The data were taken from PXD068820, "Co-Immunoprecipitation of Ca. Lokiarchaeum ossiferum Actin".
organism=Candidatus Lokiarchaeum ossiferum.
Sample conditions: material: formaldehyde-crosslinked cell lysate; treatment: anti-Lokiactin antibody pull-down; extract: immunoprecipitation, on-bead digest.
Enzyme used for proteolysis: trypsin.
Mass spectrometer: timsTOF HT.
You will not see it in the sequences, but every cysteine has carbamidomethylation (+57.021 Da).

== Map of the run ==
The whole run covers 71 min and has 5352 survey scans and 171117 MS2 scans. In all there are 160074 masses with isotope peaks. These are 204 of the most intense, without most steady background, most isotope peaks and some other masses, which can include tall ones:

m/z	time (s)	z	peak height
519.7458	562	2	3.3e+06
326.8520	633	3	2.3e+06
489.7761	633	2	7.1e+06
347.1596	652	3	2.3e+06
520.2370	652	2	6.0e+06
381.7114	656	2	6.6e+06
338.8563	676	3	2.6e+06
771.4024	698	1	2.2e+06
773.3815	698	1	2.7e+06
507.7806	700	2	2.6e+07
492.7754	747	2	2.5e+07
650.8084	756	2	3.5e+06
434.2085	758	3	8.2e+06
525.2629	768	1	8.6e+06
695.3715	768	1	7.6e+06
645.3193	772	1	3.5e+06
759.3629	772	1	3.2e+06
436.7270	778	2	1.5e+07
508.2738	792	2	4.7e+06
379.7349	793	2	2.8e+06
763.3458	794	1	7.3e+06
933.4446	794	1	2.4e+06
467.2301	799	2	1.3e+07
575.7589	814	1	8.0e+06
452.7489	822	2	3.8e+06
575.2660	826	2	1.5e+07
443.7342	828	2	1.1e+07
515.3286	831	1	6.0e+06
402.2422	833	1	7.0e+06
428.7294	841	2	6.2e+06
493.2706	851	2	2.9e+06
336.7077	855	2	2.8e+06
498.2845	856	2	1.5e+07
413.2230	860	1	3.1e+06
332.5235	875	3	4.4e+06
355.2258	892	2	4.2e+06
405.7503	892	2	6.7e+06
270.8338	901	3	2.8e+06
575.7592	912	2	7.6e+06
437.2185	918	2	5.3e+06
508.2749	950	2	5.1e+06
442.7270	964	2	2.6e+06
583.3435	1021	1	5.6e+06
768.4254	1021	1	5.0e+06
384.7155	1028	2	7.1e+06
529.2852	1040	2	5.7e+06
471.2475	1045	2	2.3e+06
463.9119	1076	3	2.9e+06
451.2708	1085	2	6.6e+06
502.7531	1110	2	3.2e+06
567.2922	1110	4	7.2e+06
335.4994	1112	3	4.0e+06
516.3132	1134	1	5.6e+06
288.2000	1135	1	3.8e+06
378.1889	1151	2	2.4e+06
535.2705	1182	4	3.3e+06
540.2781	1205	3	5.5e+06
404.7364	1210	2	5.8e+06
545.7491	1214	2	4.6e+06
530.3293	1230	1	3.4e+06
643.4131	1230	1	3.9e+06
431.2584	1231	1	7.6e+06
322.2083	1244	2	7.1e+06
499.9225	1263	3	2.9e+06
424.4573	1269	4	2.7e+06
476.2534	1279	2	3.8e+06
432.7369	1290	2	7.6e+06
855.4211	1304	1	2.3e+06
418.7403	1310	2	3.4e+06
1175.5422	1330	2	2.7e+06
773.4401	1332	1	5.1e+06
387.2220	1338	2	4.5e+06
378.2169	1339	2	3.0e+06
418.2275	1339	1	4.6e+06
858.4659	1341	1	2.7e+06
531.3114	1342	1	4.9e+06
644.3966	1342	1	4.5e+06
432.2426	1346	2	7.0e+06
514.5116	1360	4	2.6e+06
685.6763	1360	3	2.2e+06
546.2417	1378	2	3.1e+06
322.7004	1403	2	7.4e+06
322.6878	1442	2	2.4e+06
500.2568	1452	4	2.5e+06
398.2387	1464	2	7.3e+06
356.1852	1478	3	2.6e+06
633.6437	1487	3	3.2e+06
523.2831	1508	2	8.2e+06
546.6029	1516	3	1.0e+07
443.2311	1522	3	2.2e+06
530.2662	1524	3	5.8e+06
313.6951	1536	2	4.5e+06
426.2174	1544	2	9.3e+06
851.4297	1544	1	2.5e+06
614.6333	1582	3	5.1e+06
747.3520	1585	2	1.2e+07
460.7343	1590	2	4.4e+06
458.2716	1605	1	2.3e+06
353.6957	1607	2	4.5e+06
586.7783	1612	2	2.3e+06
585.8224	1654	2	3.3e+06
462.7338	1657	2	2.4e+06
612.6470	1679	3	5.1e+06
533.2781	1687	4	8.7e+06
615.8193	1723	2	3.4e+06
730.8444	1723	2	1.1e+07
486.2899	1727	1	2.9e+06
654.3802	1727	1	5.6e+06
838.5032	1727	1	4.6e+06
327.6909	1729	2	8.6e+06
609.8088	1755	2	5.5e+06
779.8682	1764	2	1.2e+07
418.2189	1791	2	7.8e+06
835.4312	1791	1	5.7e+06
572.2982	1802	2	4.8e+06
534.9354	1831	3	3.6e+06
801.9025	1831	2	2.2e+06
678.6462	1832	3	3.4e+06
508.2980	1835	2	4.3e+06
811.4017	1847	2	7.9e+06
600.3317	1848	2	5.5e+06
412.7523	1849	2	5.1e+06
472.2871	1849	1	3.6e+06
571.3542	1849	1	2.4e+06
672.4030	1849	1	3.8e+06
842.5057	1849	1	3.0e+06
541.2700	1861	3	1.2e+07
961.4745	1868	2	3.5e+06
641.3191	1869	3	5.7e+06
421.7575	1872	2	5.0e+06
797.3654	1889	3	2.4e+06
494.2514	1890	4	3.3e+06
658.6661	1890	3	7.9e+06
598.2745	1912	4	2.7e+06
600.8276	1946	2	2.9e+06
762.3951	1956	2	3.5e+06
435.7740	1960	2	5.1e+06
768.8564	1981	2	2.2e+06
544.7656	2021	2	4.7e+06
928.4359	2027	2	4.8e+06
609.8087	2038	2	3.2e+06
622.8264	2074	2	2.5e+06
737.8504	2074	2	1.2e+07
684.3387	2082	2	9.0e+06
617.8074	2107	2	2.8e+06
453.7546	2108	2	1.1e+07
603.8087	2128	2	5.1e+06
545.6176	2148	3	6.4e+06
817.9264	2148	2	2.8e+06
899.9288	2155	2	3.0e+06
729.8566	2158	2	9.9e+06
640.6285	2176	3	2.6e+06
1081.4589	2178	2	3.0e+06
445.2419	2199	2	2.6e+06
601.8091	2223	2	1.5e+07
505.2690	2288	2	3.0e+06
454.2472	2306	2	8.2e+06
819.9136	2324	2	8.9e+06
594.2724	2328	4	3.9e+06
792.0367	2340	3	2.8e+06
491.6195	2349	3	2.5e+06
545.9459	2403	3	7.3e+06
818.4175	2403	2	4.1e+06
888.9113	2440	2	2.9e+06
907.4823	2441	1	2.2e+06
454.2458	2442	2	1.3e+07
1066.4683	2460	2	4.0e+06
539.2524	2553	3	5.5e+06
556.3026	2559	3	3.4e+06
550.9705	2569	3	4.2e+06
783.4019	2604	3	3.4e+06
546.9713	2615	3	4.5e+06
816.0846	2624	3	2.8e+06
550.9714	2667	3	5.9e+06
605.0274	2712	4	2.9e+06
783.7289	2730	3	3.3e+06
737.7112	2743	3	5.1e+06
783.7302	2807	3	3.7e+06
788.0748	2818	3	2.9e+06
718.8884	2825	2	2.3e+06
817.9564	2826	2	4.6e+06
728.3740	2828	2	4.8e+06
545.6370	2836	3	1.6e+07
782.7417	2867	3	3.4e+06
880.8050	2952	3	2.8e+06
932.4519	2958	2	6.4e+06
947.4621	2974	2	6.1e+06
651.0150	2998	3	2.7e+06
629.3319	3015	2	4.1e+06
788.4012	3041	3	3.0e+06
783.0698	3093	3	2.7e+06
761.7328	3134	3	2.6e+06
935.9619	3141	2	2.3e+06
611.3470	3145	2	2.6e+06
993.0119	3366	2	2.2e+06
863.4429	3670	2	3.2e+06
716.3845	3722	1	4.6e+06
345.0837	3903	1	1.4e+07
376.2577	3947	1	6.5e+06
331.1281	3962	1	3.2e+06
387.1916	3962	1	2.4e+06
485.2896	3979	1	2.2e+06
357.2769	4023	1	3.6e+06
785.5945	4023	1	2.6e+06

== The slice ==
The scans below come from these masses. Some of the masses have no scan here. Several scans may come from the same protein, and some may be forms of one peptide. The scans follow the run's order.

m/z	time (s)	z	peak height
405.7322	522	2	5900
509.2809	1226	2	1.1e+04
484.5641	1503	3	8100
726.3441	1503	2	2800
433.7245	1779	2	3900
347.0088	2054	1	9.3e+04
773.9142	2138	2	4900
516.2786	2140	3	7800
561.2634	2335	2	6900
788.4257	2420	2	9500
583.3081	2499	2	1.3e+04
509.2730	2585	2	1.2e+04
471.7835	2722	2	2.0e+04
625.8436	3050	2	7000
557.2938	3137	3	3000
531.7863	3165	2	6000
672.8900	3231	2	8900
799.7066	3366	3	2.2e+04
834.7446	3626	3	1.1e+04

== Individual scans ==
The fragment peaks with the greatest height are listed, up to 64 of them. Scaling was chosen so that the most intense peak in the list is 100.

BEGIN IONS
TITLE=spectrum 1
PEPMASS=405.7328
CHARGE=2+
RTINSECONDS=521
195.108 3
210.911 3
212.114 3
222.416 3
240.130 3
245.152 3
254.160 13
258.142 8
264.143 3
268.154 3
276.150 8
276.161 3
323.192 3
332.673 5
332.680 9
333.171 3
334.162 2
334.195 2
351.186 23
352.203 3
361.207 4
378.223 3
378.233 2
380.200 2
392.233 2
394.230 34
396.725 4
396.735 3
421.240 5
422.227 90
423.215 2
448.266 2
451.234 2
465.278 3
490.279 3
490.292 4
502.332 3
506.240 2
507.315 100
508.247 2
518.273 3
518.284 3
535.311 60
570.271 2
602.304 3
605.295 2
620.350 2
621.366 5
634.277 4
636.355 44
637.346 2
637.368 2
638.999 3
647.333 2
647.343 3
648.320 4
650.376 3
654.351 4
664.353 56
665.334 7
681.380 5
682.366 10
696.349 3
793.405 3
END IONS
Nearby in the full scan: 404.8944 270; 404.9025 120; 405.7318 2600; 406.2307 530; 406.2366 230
Assignment: RGHAIEK
Est. probability: 95%
From: Large ribosomal subunit protein uL4 (rpl4, A0ABY6HSE1)
Annotated peaks: {"a5": 507.32, "b4": 422.23, "b5": 535.31, "b6": 664.35, "y6-H2O": 636.36, "a4": 394.23, "b3": 351.19, "b6++": 332.68, "y2": 276.15, "y2-H2O": 258.14, "prec-H2O++": 396.73, "y6": 654.35, "a3": 323.19, "b5++": 268.15, "b5-NH3": 518.28, "b3-NH3": 334.16, "b6-NH3": 647.33}

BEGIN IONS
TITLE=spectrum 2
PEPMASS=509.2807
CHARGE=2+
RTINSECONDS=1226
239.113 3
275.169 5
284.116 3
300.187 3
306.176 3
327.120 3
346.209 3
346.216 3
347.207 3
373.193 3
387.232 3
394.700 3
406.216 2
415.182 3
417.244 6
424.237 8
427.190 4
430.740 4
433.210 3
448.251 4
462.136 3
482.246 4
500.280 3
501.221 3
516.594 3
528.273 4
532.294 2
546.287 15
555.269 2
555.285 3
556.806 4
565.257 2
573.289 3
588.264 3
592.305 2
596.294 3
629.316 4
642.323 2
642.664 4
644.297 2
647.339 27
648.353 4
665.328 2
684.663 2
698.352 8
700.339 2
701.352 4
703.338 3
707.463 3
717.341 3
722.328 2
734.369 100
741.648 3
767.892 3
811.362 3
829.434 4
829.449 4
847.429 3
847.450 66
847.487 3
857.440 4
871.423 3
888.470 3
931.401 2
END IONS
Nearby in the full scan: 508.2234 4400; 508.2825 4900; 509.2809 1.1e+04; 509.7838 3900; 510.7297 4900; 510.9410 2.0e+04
Assignment: AVISTEAAQK
Est. probability: 99%
From: Large ribosomal subunit protein uL4 (rpl4, A0ABY6HSE1)
Annotated peaks: {"y7": 734.37, "y8": 847.45, "y6": 647.34, "y5": 546.29, "y8++": 424.24, "y4": 417.24, "y2": 275.17, "y6-H2O": 629.32, "y8-H2O": 829.43, "y5-H2O": 528.27, "prec-H2O++": 500.28, "y3": 346.21, "y7-NH3": 717.34}

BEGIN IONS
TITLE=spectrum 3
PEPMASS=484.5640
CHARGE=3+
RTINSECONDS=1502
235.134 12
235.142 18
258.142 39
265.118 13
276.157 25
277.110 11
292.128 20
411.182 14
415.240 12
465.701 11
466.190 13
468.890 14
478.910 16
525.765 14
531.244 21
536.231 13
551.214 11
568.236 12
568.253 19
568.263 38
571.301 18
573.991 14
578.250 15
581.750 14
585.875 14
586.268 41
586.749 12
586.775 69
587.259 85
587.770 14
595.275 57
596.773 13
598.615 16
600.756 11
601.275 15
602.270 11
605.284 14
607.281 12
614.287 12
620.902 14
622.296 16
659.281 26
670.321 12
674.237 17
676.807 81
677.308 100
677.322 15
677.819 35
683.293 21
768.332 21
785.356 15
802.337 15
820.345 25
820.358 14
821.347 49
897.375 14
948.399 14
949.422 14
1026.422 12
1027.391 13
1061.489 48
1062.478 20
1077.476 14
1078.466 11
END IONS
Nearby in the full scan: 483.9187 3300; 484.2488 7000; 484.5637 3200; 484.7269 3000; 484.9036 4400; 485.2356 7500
Assignment: VYQLQHDYEEK
Est. probability: 99%
From: HTH arsR-type domain-containing protein (NEF87_003809, A0ABY6HYA0)
Annotated peaks: {"y10++ iso1": 677.31, "y10++": 676.81, "y9-NH3++": 586.78, "y9++": 595.28, "y8": 1061.49, "y9-H2O++": 586.27, "y2-H2O": 258.14, "y4": 568.26, "y6": 820.35, "y2": 276.16, "y5": 683.29, "y8++": 531.24, "a2": 235.14, "y6-H2O": 802.34, "y7": 948.40, "y7-NH3++": 466.19, "y7-H2O++": 465.70}

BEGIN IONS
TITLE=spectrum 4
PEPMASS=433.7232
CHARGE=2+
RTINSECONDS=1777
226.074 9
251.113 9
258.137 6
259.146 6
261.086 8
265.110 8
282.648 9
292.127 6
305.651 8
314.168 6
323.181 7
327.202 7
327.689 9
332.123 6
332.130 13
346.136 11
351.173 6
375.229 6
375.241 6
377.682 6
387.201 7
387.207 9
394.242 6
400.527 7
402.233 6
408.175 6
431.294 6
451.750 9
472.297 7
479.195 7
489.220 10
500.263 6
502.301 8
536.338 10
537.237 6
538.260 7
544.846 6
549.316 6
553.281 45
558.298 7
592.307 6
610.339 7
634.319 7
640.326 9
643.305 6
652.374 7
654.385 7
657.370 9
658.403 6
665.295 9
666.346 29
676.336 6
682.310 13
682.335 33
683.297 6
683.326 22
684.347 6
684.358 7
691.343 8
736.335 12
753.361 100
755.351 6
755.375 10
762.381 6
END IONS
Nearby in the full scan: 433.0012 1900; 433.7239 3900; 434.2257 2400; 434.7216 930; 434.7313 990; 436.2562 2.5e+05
Assignment: IAEMFQK
Est. probability: 25%
From: Crotonobetainyl-CoA reductase (NEF87_000329, A0ABY6HN94), if the peptide is right
Annotated peaks: {"y6": 753.36, "y4": 553.28, "y5": 682.34, "int AEM": 332.13, "y6-NH3": 736.34, "y5-NH3": 665.30, "int AEMF": 479.20, "b3": 314.17}

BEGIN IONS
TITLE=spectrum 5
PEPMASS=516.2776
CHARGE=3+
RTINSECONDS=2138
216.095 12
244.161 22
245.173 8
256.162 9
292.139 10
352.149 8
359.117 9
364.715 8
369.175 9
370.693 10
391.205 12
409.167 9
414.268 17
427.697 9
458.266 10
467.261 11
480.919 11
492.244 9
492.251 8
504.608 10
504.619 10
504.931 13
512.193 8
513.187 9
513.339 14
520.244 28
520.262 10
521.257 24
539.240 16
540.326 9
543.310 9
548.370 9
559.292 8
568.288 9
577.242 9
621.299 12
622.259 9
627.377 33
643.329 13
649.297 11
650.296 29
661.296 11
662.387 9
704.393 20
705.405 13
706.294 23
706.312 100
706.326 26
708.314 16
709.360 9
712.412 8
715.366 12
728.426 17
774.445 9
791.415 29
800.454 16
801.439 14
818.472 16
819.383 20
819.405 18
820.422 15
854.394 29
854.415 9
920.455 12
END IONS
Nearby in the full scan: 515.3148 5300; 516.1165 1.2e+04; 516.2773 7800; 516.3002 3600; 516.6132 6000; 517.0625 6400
Assignment: RAYEEGLTNVGIPK
Est. probability: 99%
From: Crotonobetainyl-CoA reductase (NEF87_000329, A0ABY6HN94)
Annotated peaks: {"b6": 706.31, "y6": 627.38, "b4": 520.24, "y2": 244.16, "b7": 819.41, "y7": 728.43, "y4": 414.27, "y5": 513.34, "b12-H2O++": 643.33, "b8": 920.46, "b3": 391.21, "a5": 621.30, "b5": 649.30, "y7++": 364.72, "a4": 492.25}

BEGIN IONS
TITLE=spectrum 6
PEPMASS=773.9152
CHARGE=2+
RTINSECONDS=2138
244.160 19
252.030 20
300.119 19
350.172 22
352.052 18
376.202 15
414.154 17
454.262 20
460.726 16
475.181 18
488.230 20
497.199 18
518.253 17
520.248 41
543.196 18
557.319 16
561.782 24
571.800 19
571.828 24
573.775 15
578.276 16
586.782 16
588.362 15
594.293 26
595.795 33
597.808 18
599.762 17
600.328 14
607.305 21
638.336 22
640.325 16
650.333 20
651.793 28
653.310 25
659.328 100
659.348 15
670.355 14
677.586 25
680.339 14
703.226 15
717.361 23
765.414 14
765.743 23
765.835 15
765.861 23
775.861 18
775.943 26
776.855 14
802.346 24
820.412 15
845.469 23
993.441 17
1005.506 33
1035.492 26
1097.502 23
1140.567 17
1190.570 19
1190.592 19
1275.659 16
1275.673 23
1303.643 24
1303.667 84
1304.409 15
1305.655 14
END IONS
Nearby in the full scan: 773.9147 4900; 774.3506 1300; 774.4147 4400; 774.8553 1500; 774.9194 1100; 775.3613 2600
Assignment: RAYEEGLTNVGIPK
Est. probability: 90%
From: Crotonobetainyl-CoA reductase (NEF87_000329, A0ABY6HN94)
Annotated peaks: {"b12": 1303.67, "b4": 520.25, "b11++": 595.80, "b11": 1190.57, "b8++": 460.73, "a12": 1275.66, "b11-H2O++": 586.78, "prec-NH3++": 765.41}

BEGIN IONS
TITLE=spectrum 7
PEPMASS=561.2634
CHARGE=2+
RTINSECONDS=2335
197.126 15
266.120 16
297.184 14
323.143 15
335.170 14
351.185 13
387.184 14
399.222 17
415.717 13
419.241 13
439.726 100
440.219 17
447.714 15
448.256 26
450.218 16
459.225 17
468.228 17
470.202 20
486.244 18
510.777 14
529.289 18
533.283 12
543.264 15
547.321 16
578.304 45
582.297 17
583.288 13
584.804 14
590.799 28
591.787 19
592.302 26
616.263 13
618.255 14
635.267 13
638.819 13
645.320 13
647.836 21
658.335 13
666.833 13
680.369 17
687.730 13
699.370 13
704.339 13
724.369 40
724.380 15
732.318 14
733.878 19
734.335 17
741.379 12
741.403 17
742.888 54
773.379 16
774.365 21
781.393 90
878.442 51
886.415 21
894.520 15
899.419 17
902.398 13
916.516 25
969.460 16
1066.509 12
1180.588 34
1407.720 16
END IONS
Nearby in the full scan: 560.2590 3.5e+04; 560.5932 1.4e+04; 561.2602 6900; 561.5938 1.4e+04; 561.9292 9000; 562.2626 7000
Assignment: EGGPGFELGMK
Est. probability: 99%
From: Crotonobetainyl-CoA reductase (NEF87_000329, A0ABY6HN94)
Annotated peaks: {"y8++": 439.73, "y7": 781.39, "y8": 878.44, "y6": 724.37, "y4": 448.26, "y9++": 468.23, "y9-H2O++": 459.23, "y3": 335.17}

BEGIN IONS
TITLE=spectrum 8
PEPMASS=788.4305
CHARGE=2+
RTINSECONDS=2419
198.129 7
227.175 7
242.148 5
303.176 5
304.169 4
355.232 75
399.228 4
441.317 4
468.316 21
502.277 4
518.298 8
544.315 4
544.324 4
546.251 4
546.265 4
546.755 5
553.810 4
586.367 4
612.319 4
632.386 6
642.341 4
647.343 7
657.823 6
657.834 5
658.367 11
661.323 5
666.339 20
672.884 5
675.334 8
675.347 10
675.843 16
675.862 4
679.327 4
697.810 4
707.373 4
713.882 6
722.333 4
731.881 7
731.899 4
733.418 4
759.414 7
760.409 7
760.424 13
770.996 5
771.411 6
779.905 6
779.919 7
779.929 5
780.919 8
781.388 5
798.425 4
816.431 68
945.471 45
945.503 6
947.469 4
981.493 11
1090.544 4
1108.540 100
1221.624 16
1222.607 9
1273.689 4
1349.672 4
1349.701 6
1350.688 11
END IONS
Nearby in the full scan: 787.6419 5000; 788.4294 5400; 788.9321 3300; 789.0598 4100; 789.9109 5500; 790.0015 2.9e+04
Assignment: LLQIYEGTNQIQR
Est. probability: 99%
From: Crotonobetainyl-CoA reductase (NEF87_000329, A0ABY6HN94)
Annotated peaks: {"y9": 1108.54, "b3": 355.23, "y7": 816.43, "y8": 945.47, "b4": 468.32, "y11-H2O++": 666.34, "y11++ iso1": 675.84, "y10": 1221.62, "b6": 760.42, "y5": 658.37, "y11++": 675.35, "int LQIY": 518.30, "prec-NH3++": 779.92, "b2": 227.18, "y6": 759.41, "y12++": 731.88, "int LQ": 242.15, "y2": 303.18, "y9-H2O": 1090.54, "y11": 1349.67, "b11": 1273.69, "y4": 544.32, "y7-H2O": 798.43, "y3-NH3": 399.23, "y9-NH3++": 546.27}

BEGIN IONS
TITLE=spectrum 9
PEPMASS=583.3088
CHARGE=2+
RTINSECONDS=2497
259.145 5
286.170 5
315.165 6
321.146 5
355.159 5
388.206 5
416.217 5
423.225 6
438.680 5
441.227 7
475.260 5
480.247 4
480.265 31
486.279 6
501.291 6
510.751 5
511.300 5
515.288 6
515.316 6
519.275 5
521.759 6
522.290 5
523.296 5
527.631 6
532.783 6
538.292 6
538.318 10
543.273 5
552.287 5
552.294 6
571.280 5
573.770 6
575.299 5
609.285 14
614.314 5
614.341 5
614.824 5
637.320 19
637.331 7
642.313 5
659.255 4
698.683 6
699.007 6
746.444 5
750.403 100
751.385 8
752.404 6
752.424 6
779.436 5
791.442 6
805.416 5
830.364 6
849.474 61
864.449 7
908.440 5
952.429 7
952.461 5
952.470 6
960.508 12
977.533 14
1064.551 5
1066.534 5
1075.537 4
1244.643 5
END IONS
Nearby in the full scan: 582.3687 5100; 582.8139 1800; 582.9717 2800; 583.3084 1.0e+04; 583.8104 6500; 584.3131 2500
Assignment: TSQVIDVFEK
Est. probability: 99%
From: Large ribosomal subunit protein uL4 (rpl4, A0ABY6HSE1)
Annotated peaks: {"y6": 750.40, "y7": 849.47, "y8-H2O++": 480.27, "y5": 637.32, "y8": 977.53, "y8-NH3": 960.51, "y9++": 532.78, "int SQV": 315.17, "y3": 423.23, "y9": 1064.55, "b4": 416.22, "y4": 522.29}

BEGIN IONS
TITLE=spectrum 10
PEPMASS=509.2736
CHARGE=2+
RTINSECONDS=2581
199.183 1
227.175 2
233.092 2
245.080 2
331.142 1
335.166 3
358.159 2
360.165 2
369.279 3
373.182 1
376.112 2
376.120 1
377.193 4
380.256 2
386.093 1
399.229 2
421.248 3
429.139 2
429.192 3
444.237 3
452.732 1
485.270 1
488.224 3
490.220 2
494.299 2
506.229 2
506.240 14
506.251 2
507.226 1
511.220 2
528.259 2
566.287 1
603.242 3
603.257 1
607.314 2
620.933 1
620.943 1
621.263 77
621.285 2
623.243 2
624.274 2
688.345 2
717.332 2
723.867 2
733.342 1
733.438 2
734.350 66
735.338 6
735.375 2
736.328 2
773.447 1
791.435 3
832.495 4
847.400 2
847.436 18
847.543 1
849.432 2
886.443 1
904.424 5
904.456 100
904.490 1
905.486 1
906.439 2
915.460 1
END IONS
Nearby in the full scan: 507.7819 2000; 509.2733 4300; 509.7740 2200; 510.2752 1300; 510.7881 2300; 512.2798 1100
Assignment: IGLIDEMAR
Est. probability: 99%
From: Large ribosomal subunit protein uL4 (rpl4, A0ABY6HSE1)
Annotated peaks: {"y8": 904.46, "y5": 621.26, "y6": 734.35, "y7": 847.44, "y4": 506.24, "y3": 377.19, "y4-H2O": 488.22, "b5-H2O": 494.30, "int IDE": 358.16, "int LI": 227.18, "int LI-CO": 199.18, "y8++": 452.73, "y8-H2O": 886.44, "int DEM": 376.12, "y5-H2O": 603.26}

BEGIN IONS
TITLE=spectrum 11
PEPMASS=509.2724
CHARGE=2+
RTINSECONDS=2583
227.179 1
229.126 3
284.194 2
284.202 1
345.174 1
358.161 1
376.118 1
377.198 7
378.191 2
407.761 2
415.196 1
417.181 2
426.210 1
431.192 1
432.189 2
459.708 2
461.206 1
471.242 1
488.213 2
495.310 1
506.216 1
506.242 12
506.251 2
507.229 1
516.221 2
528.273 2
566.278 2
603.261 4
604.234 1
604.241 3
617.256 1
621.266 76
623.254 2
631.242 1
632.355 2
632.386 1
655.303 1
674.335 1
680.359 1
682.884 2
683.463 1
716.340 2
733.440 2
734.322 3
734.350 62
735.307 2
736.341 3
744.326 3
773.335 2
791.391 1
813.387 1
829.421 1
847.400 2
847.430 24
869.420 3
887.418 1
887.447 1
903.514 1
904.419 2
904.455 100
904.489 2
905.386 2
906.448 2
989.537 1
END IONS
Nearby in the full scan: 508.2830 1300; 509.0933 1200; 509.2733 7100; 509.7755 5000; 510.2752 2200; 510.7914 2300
Same precursor as scan 10 and at about the same time. The peaks in common include scan 10's y3, y4, y5, y6, y7 and y8.
Assignment: IGLIDEMAR
Est. probability: 99%
From: Large ribosomal subunit protein uL4 (rpl4, A0ABY6HSE1)
Annotated peaks: {"y8": 904.46, "y5": 621.27, "y6": 734.35, "y7": 847.43, "y4": 506.24, "y3": 377.20, "y5-H2O": 603.26, "y2-NH3": 229.13, "y5-NH3": 604.24, "b3": 284.19, "y6-H2O": 716.34, "int IDE": 358.16, "int DEM": 376.12, "y8-NH3": 887.42, "int LIDE": 471.24, "y7-H2O": 829.42}

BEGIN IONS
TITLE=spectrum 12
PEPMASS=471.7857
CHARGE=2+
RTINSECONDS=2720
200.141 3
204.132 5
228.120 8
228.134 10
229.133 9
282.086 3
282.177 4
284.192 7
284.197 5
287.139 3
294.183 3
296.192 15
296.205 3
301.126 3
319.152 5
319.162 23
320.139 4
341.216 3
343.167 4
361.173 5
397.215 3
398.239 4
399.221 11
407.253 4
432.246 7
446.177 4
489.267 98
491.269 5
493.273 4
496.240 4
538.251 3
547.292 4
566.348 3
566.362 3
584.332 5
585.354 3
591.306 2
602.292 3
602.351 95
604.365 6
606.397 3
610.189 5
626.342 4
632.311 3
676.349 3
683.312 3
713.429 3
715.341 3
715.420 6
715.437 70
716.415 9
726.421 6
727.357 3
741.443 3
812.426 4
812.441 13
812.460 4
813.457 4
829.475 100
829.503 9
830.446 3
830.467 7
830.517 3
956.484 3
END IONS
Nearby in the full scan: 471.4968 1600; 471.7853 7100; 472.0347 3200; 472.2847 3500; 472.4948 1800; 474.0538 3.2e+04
Assignment: INILGLDGK
Est. probability: 99%
From: Large ribosomal subunit protein uL4 (rpl4, A0ABY6HSE1)
Annotated peaks: {"y8": 829.48, "y5": 489.27, "y6": 602.35, "y7": 715.44, "y3": 319.16, "b2": 228.13, "y4": 432.25, "int ILG": 284.20, "y2": 204.13, "int NILG": 398.24, "b3": 341.22, "b6-H2O": 606.40, "a2": 200.14}

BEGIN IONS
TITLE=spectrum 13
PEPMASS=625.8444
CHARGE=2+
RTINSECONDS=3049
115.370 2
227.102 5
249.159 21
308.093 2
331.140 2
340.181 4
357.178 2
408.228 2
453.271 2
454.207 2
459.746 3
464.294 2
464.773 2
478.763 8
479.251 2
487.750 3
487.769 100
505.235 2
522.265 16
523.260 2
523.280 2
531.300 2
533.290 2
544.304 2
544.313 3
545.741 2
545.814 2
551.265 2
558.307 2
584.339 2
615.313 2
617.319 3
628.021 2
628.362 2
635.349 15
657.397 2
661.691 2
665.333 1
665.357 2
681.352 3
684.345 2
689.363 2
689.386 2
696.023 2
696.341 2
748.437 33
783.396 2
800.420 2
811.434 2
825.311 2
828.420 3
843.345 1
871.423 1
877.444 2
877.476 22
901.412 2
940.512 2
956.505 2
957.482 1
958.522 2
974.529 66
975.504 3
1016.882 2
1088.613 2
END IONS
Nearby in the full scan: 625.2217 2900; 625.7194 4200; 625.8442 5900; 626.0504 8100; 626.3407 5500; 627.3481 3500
Assignment: YLPELINNFK
Est. probability: 99%
From: Crotonobetainyl-CoA reductase (NEF87_000329, A0ABY6HN94)
Annotated peaks: {"y8++": 487.77, "y8": 974.53, "y6": 748.44, "y7": 877.48, "a2": 249.16, "y4": 522.27, "y5": 635.35, "y8-H2O++": 478.76, "int PE": 227.10, "y9++": 544.31, "int PELINN": 681.35, "prec-NH3++": 617.32, "int LPEL": 453.27, "y8-NH3++": 479.25, "y3": 408.23, "y8-H2O": 956.51, "y4-NH3": 505.24}

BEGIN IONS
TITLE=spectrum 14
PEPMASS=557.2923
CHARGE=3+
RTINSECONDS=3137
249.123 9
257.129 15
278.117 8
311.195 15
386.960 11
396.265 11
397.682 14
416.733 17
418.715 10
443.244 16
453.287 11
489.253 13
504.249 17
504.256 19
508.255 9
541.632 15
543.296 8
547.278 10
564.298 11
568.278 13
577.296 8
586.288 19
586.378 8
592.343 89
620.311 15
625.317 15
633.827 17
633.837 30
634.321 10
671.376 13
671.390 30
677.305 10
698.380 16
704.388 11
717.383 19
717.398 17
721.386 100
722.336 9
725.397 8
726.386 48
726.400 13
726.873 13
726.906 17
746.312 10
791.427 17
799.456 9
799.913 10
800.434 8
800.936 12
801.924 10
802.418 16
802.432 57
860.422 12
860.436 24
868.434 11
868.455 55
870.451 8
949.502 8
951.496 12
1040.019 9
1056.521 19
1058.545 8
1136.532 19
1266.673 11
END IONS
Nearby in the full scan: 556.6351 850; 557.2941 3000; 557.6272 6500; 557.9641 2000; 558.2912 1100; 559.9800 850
Assignment: AFGKPIGMFEGIQFK
Est. probability: 99%
From: Crotonobetainyl-CoA reductase (NEF87_000329, A0ABY6HN94)
Annotated peaks: {"y6": 721.39, "y5": 592.34, "b8": 802.43, "y7": 868.46, "y13++": 726.39, "b7": 671.39, "y9": 1056.52, "y13-H2O++": 717.38, "y11++": 633.83, "y11-NH3++": 625.32, "b11++": 568.28, "y11": 1266.67, "y14++": 799.91, "b9": 949.50}

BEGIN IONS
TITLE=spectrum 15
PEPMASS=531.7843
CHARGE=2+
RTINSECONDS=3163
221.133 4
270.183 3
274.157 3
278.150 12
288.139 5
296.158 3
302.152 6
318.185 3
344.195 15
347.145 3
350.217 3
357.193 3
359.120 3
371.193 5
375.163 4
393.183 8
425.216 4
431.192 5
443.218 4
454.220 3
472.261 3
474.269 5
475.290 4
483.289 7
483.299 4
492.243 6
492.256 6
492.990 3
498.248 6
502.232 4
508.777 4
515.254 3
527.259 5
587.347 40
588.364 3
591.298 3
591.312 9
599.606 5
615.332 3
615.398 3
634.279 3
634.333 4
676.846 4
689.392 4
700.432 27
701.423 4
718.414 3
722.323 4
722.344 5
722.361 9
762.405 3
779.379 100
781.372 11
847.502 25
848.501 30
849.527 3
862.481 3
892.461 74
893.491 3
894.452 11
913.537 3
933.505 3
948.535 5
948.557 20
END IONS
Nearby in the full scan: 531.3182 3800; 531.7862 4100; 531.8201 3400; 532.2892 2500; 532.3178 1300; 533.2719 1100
Assignment: GILGMVVDMK
Est. probability: 99%
From: Crotonobetainyl-CoA reductase (NEF87_000329, A0ABY6HN94)
Annotated peaks: {"y7": 779.38, "y8": 892.46, "y2": 278.15, "y5": 591.31, "y6": 722.36, "y3": 393.18, "y4": 492.24, "int LGM": 302.15, "int GMV": 288.14, "y3-H2O": 375.16, "y5++": 296.16, "b5": 472.26}

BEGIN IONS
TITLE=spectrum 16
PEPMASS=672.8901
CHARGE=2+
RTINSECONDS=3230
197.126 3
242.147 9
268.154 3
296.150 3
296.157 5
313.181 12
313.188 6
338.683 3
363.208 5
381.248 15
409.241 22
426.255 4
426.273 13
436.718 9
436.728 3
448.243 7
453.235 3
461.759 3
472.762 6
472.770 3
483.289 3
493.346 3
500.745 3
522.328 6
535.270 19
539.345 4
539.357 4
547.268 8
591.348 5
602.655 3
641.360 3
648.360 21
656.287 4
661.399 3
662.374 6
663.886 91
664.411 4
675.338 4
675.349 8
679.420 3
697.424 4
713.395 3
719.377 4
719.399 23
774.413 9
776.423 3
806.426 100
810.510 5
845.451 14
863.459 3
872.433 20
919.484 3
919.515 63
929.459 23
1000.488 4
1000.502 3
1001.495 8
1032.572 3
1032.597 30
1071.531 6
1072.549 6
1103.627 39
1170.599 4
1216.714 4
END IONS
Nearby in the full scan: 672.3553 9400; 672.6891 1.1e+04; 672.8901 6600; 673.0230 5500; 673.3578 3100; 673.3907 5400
Assignment: QLALLSAISATEK
Est. probability: 99%
From: Large ribosomal subunit protein uL4 (rpl4, A0ABY6HSE1)
Annotated peaks: {"y8": 806.43, "prec-H2O++": 663.89, "y9": 919.52, "y11": 1103.63, "y10": 1032.60, "y7": 719.40, "b4-NH3": 409.24, "y6": 648.36, "y5": 535.27, "b4": 426.27, "b2": 242.15, "y4": 448.24, "b5-NH3": 522.33, "b3": 313.19, "b3-NH3": 296.16, "b8": 810.51, "y12": 1216.71, "b7": 697.42, "b5": 539.36, "b7-H2O": 679.42}

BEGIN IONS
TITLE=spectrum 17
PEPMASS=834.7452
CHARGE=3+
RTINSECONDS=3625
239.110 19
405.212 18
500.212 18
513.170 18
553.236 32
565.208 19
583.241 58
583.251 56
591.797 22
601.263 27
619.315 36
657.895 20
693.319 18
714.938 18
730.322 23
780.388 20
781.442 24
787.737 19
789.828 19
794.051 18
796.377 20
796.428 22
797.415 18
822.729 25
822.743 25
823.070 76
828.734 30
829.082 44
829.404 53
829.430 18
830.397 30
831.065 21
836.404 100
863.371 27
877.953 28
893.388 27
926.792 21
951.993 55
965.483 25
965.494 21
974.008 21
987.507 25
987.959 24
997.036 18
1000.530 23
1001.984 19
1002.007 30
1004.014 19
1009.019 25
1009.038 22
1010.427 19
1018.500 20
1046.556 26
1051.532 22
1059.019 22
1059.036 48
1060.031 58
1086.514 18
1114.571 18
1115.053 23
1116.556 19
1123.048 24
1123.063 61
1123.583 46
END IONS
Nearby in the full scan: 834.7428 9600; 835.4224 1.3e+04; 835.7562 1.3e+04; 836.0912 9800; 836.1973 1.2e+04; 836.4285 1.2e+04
Assignment: EQQNTFYEILHLPNLTEEQR
Est. probability: 40%
Annotated peaks: {"y18++": 1123.06, "b5-H2O": 583.25, "y17++": 1059.04, "prec-NH3+++": 829.08, "y16++": 1002.01, "prec-H2O+++": 828.73, "y14++": 877.95, "b7-H2O": 893.39, "b5": 601.26, "b6-H2O": 730.32, "y13++": 796.43, "y18-NH3++": 1114.57, "b4": 500.21, "b11-H2O++": 693.32}

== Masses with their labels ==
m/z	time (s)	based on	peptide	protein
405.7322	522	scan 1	RGHAIEK	rpl4
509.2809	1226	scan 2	AVISTEAAQK	rpl4
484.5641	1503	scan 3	VYQLQHDYEEK	HTH arsR-type domain-containing protein (A0ABY6HYA0)
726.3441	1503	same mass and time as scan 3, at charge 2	VYQLQHDYEEK	HTH arsR-type domain-containing protein (A0ABY6HYA0)
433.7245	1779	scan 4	IAEMFQK (only a guess)	Crotonobetainyl-CoA reductase (A0ABY6HN94), if the peptide is right
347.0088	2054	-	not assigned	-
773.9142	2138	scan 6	RAYEEGLTNVGIPK	Crotonobetainyl-CoA reductase (A0ABY6HN94)
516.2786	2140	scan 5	RAYEEGLTNVGIPK	Crotonobetainyl-CoA reductase (A0ABY6HN94)
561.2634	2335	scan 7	EGGPGFELGMK	Crotonobetainyl-CoA reductase (A0ABY6HN94)
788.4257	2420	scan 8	LLQIYEGTNQIQR	Crotonobetainyl-CoA reductase (A0ABY6HN94)
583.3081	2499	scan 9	TSQVIDVFEK	rpl4
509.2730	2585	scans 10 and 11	IGLIDEMAR	rpl4
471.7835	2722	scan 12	INILGLDGK	rpl4
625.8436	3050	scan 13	YLPELINNFK	Crotonobetainyl-CoA reductase (A0ABY6HN94)
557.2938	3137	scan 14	AFGKPIGMFEGIQFK	Crotonobetainyl-CoA reductase (A0ABY6HN94)
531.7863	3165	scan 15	GILGMVVDMK	Crotonobetainyl-CoA reductase (A0ABY6HN94)
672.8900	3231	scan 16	QLALLSAISATEK	rpl4
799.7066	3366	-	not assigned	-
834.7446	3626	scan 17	EQQNTFYEILHLPNLTEEQR (only a guess)	-

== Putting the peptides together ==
- Scans 1, 2, 9, 10, 11, 12 and 16: 6 peptides of Large ribosomal subunit protein uL4 (rpl4, A0ABY6HSE1). These scans cover residues 8-16, 39-48, 120-132, 139-145 and 163-181 of its 265 residues.
- Scans 5, 6, 7, 8, 13, 14 and 15: 6 peptides of Crotonobetainyl-CoA reductase (NEF87_000329, A0ABY6HN94). These scans cover residues 45-58, 110-119, 180-189, 228-238, 271-285 and 359-371 of its 450 residues. Scan 4 may belong here too.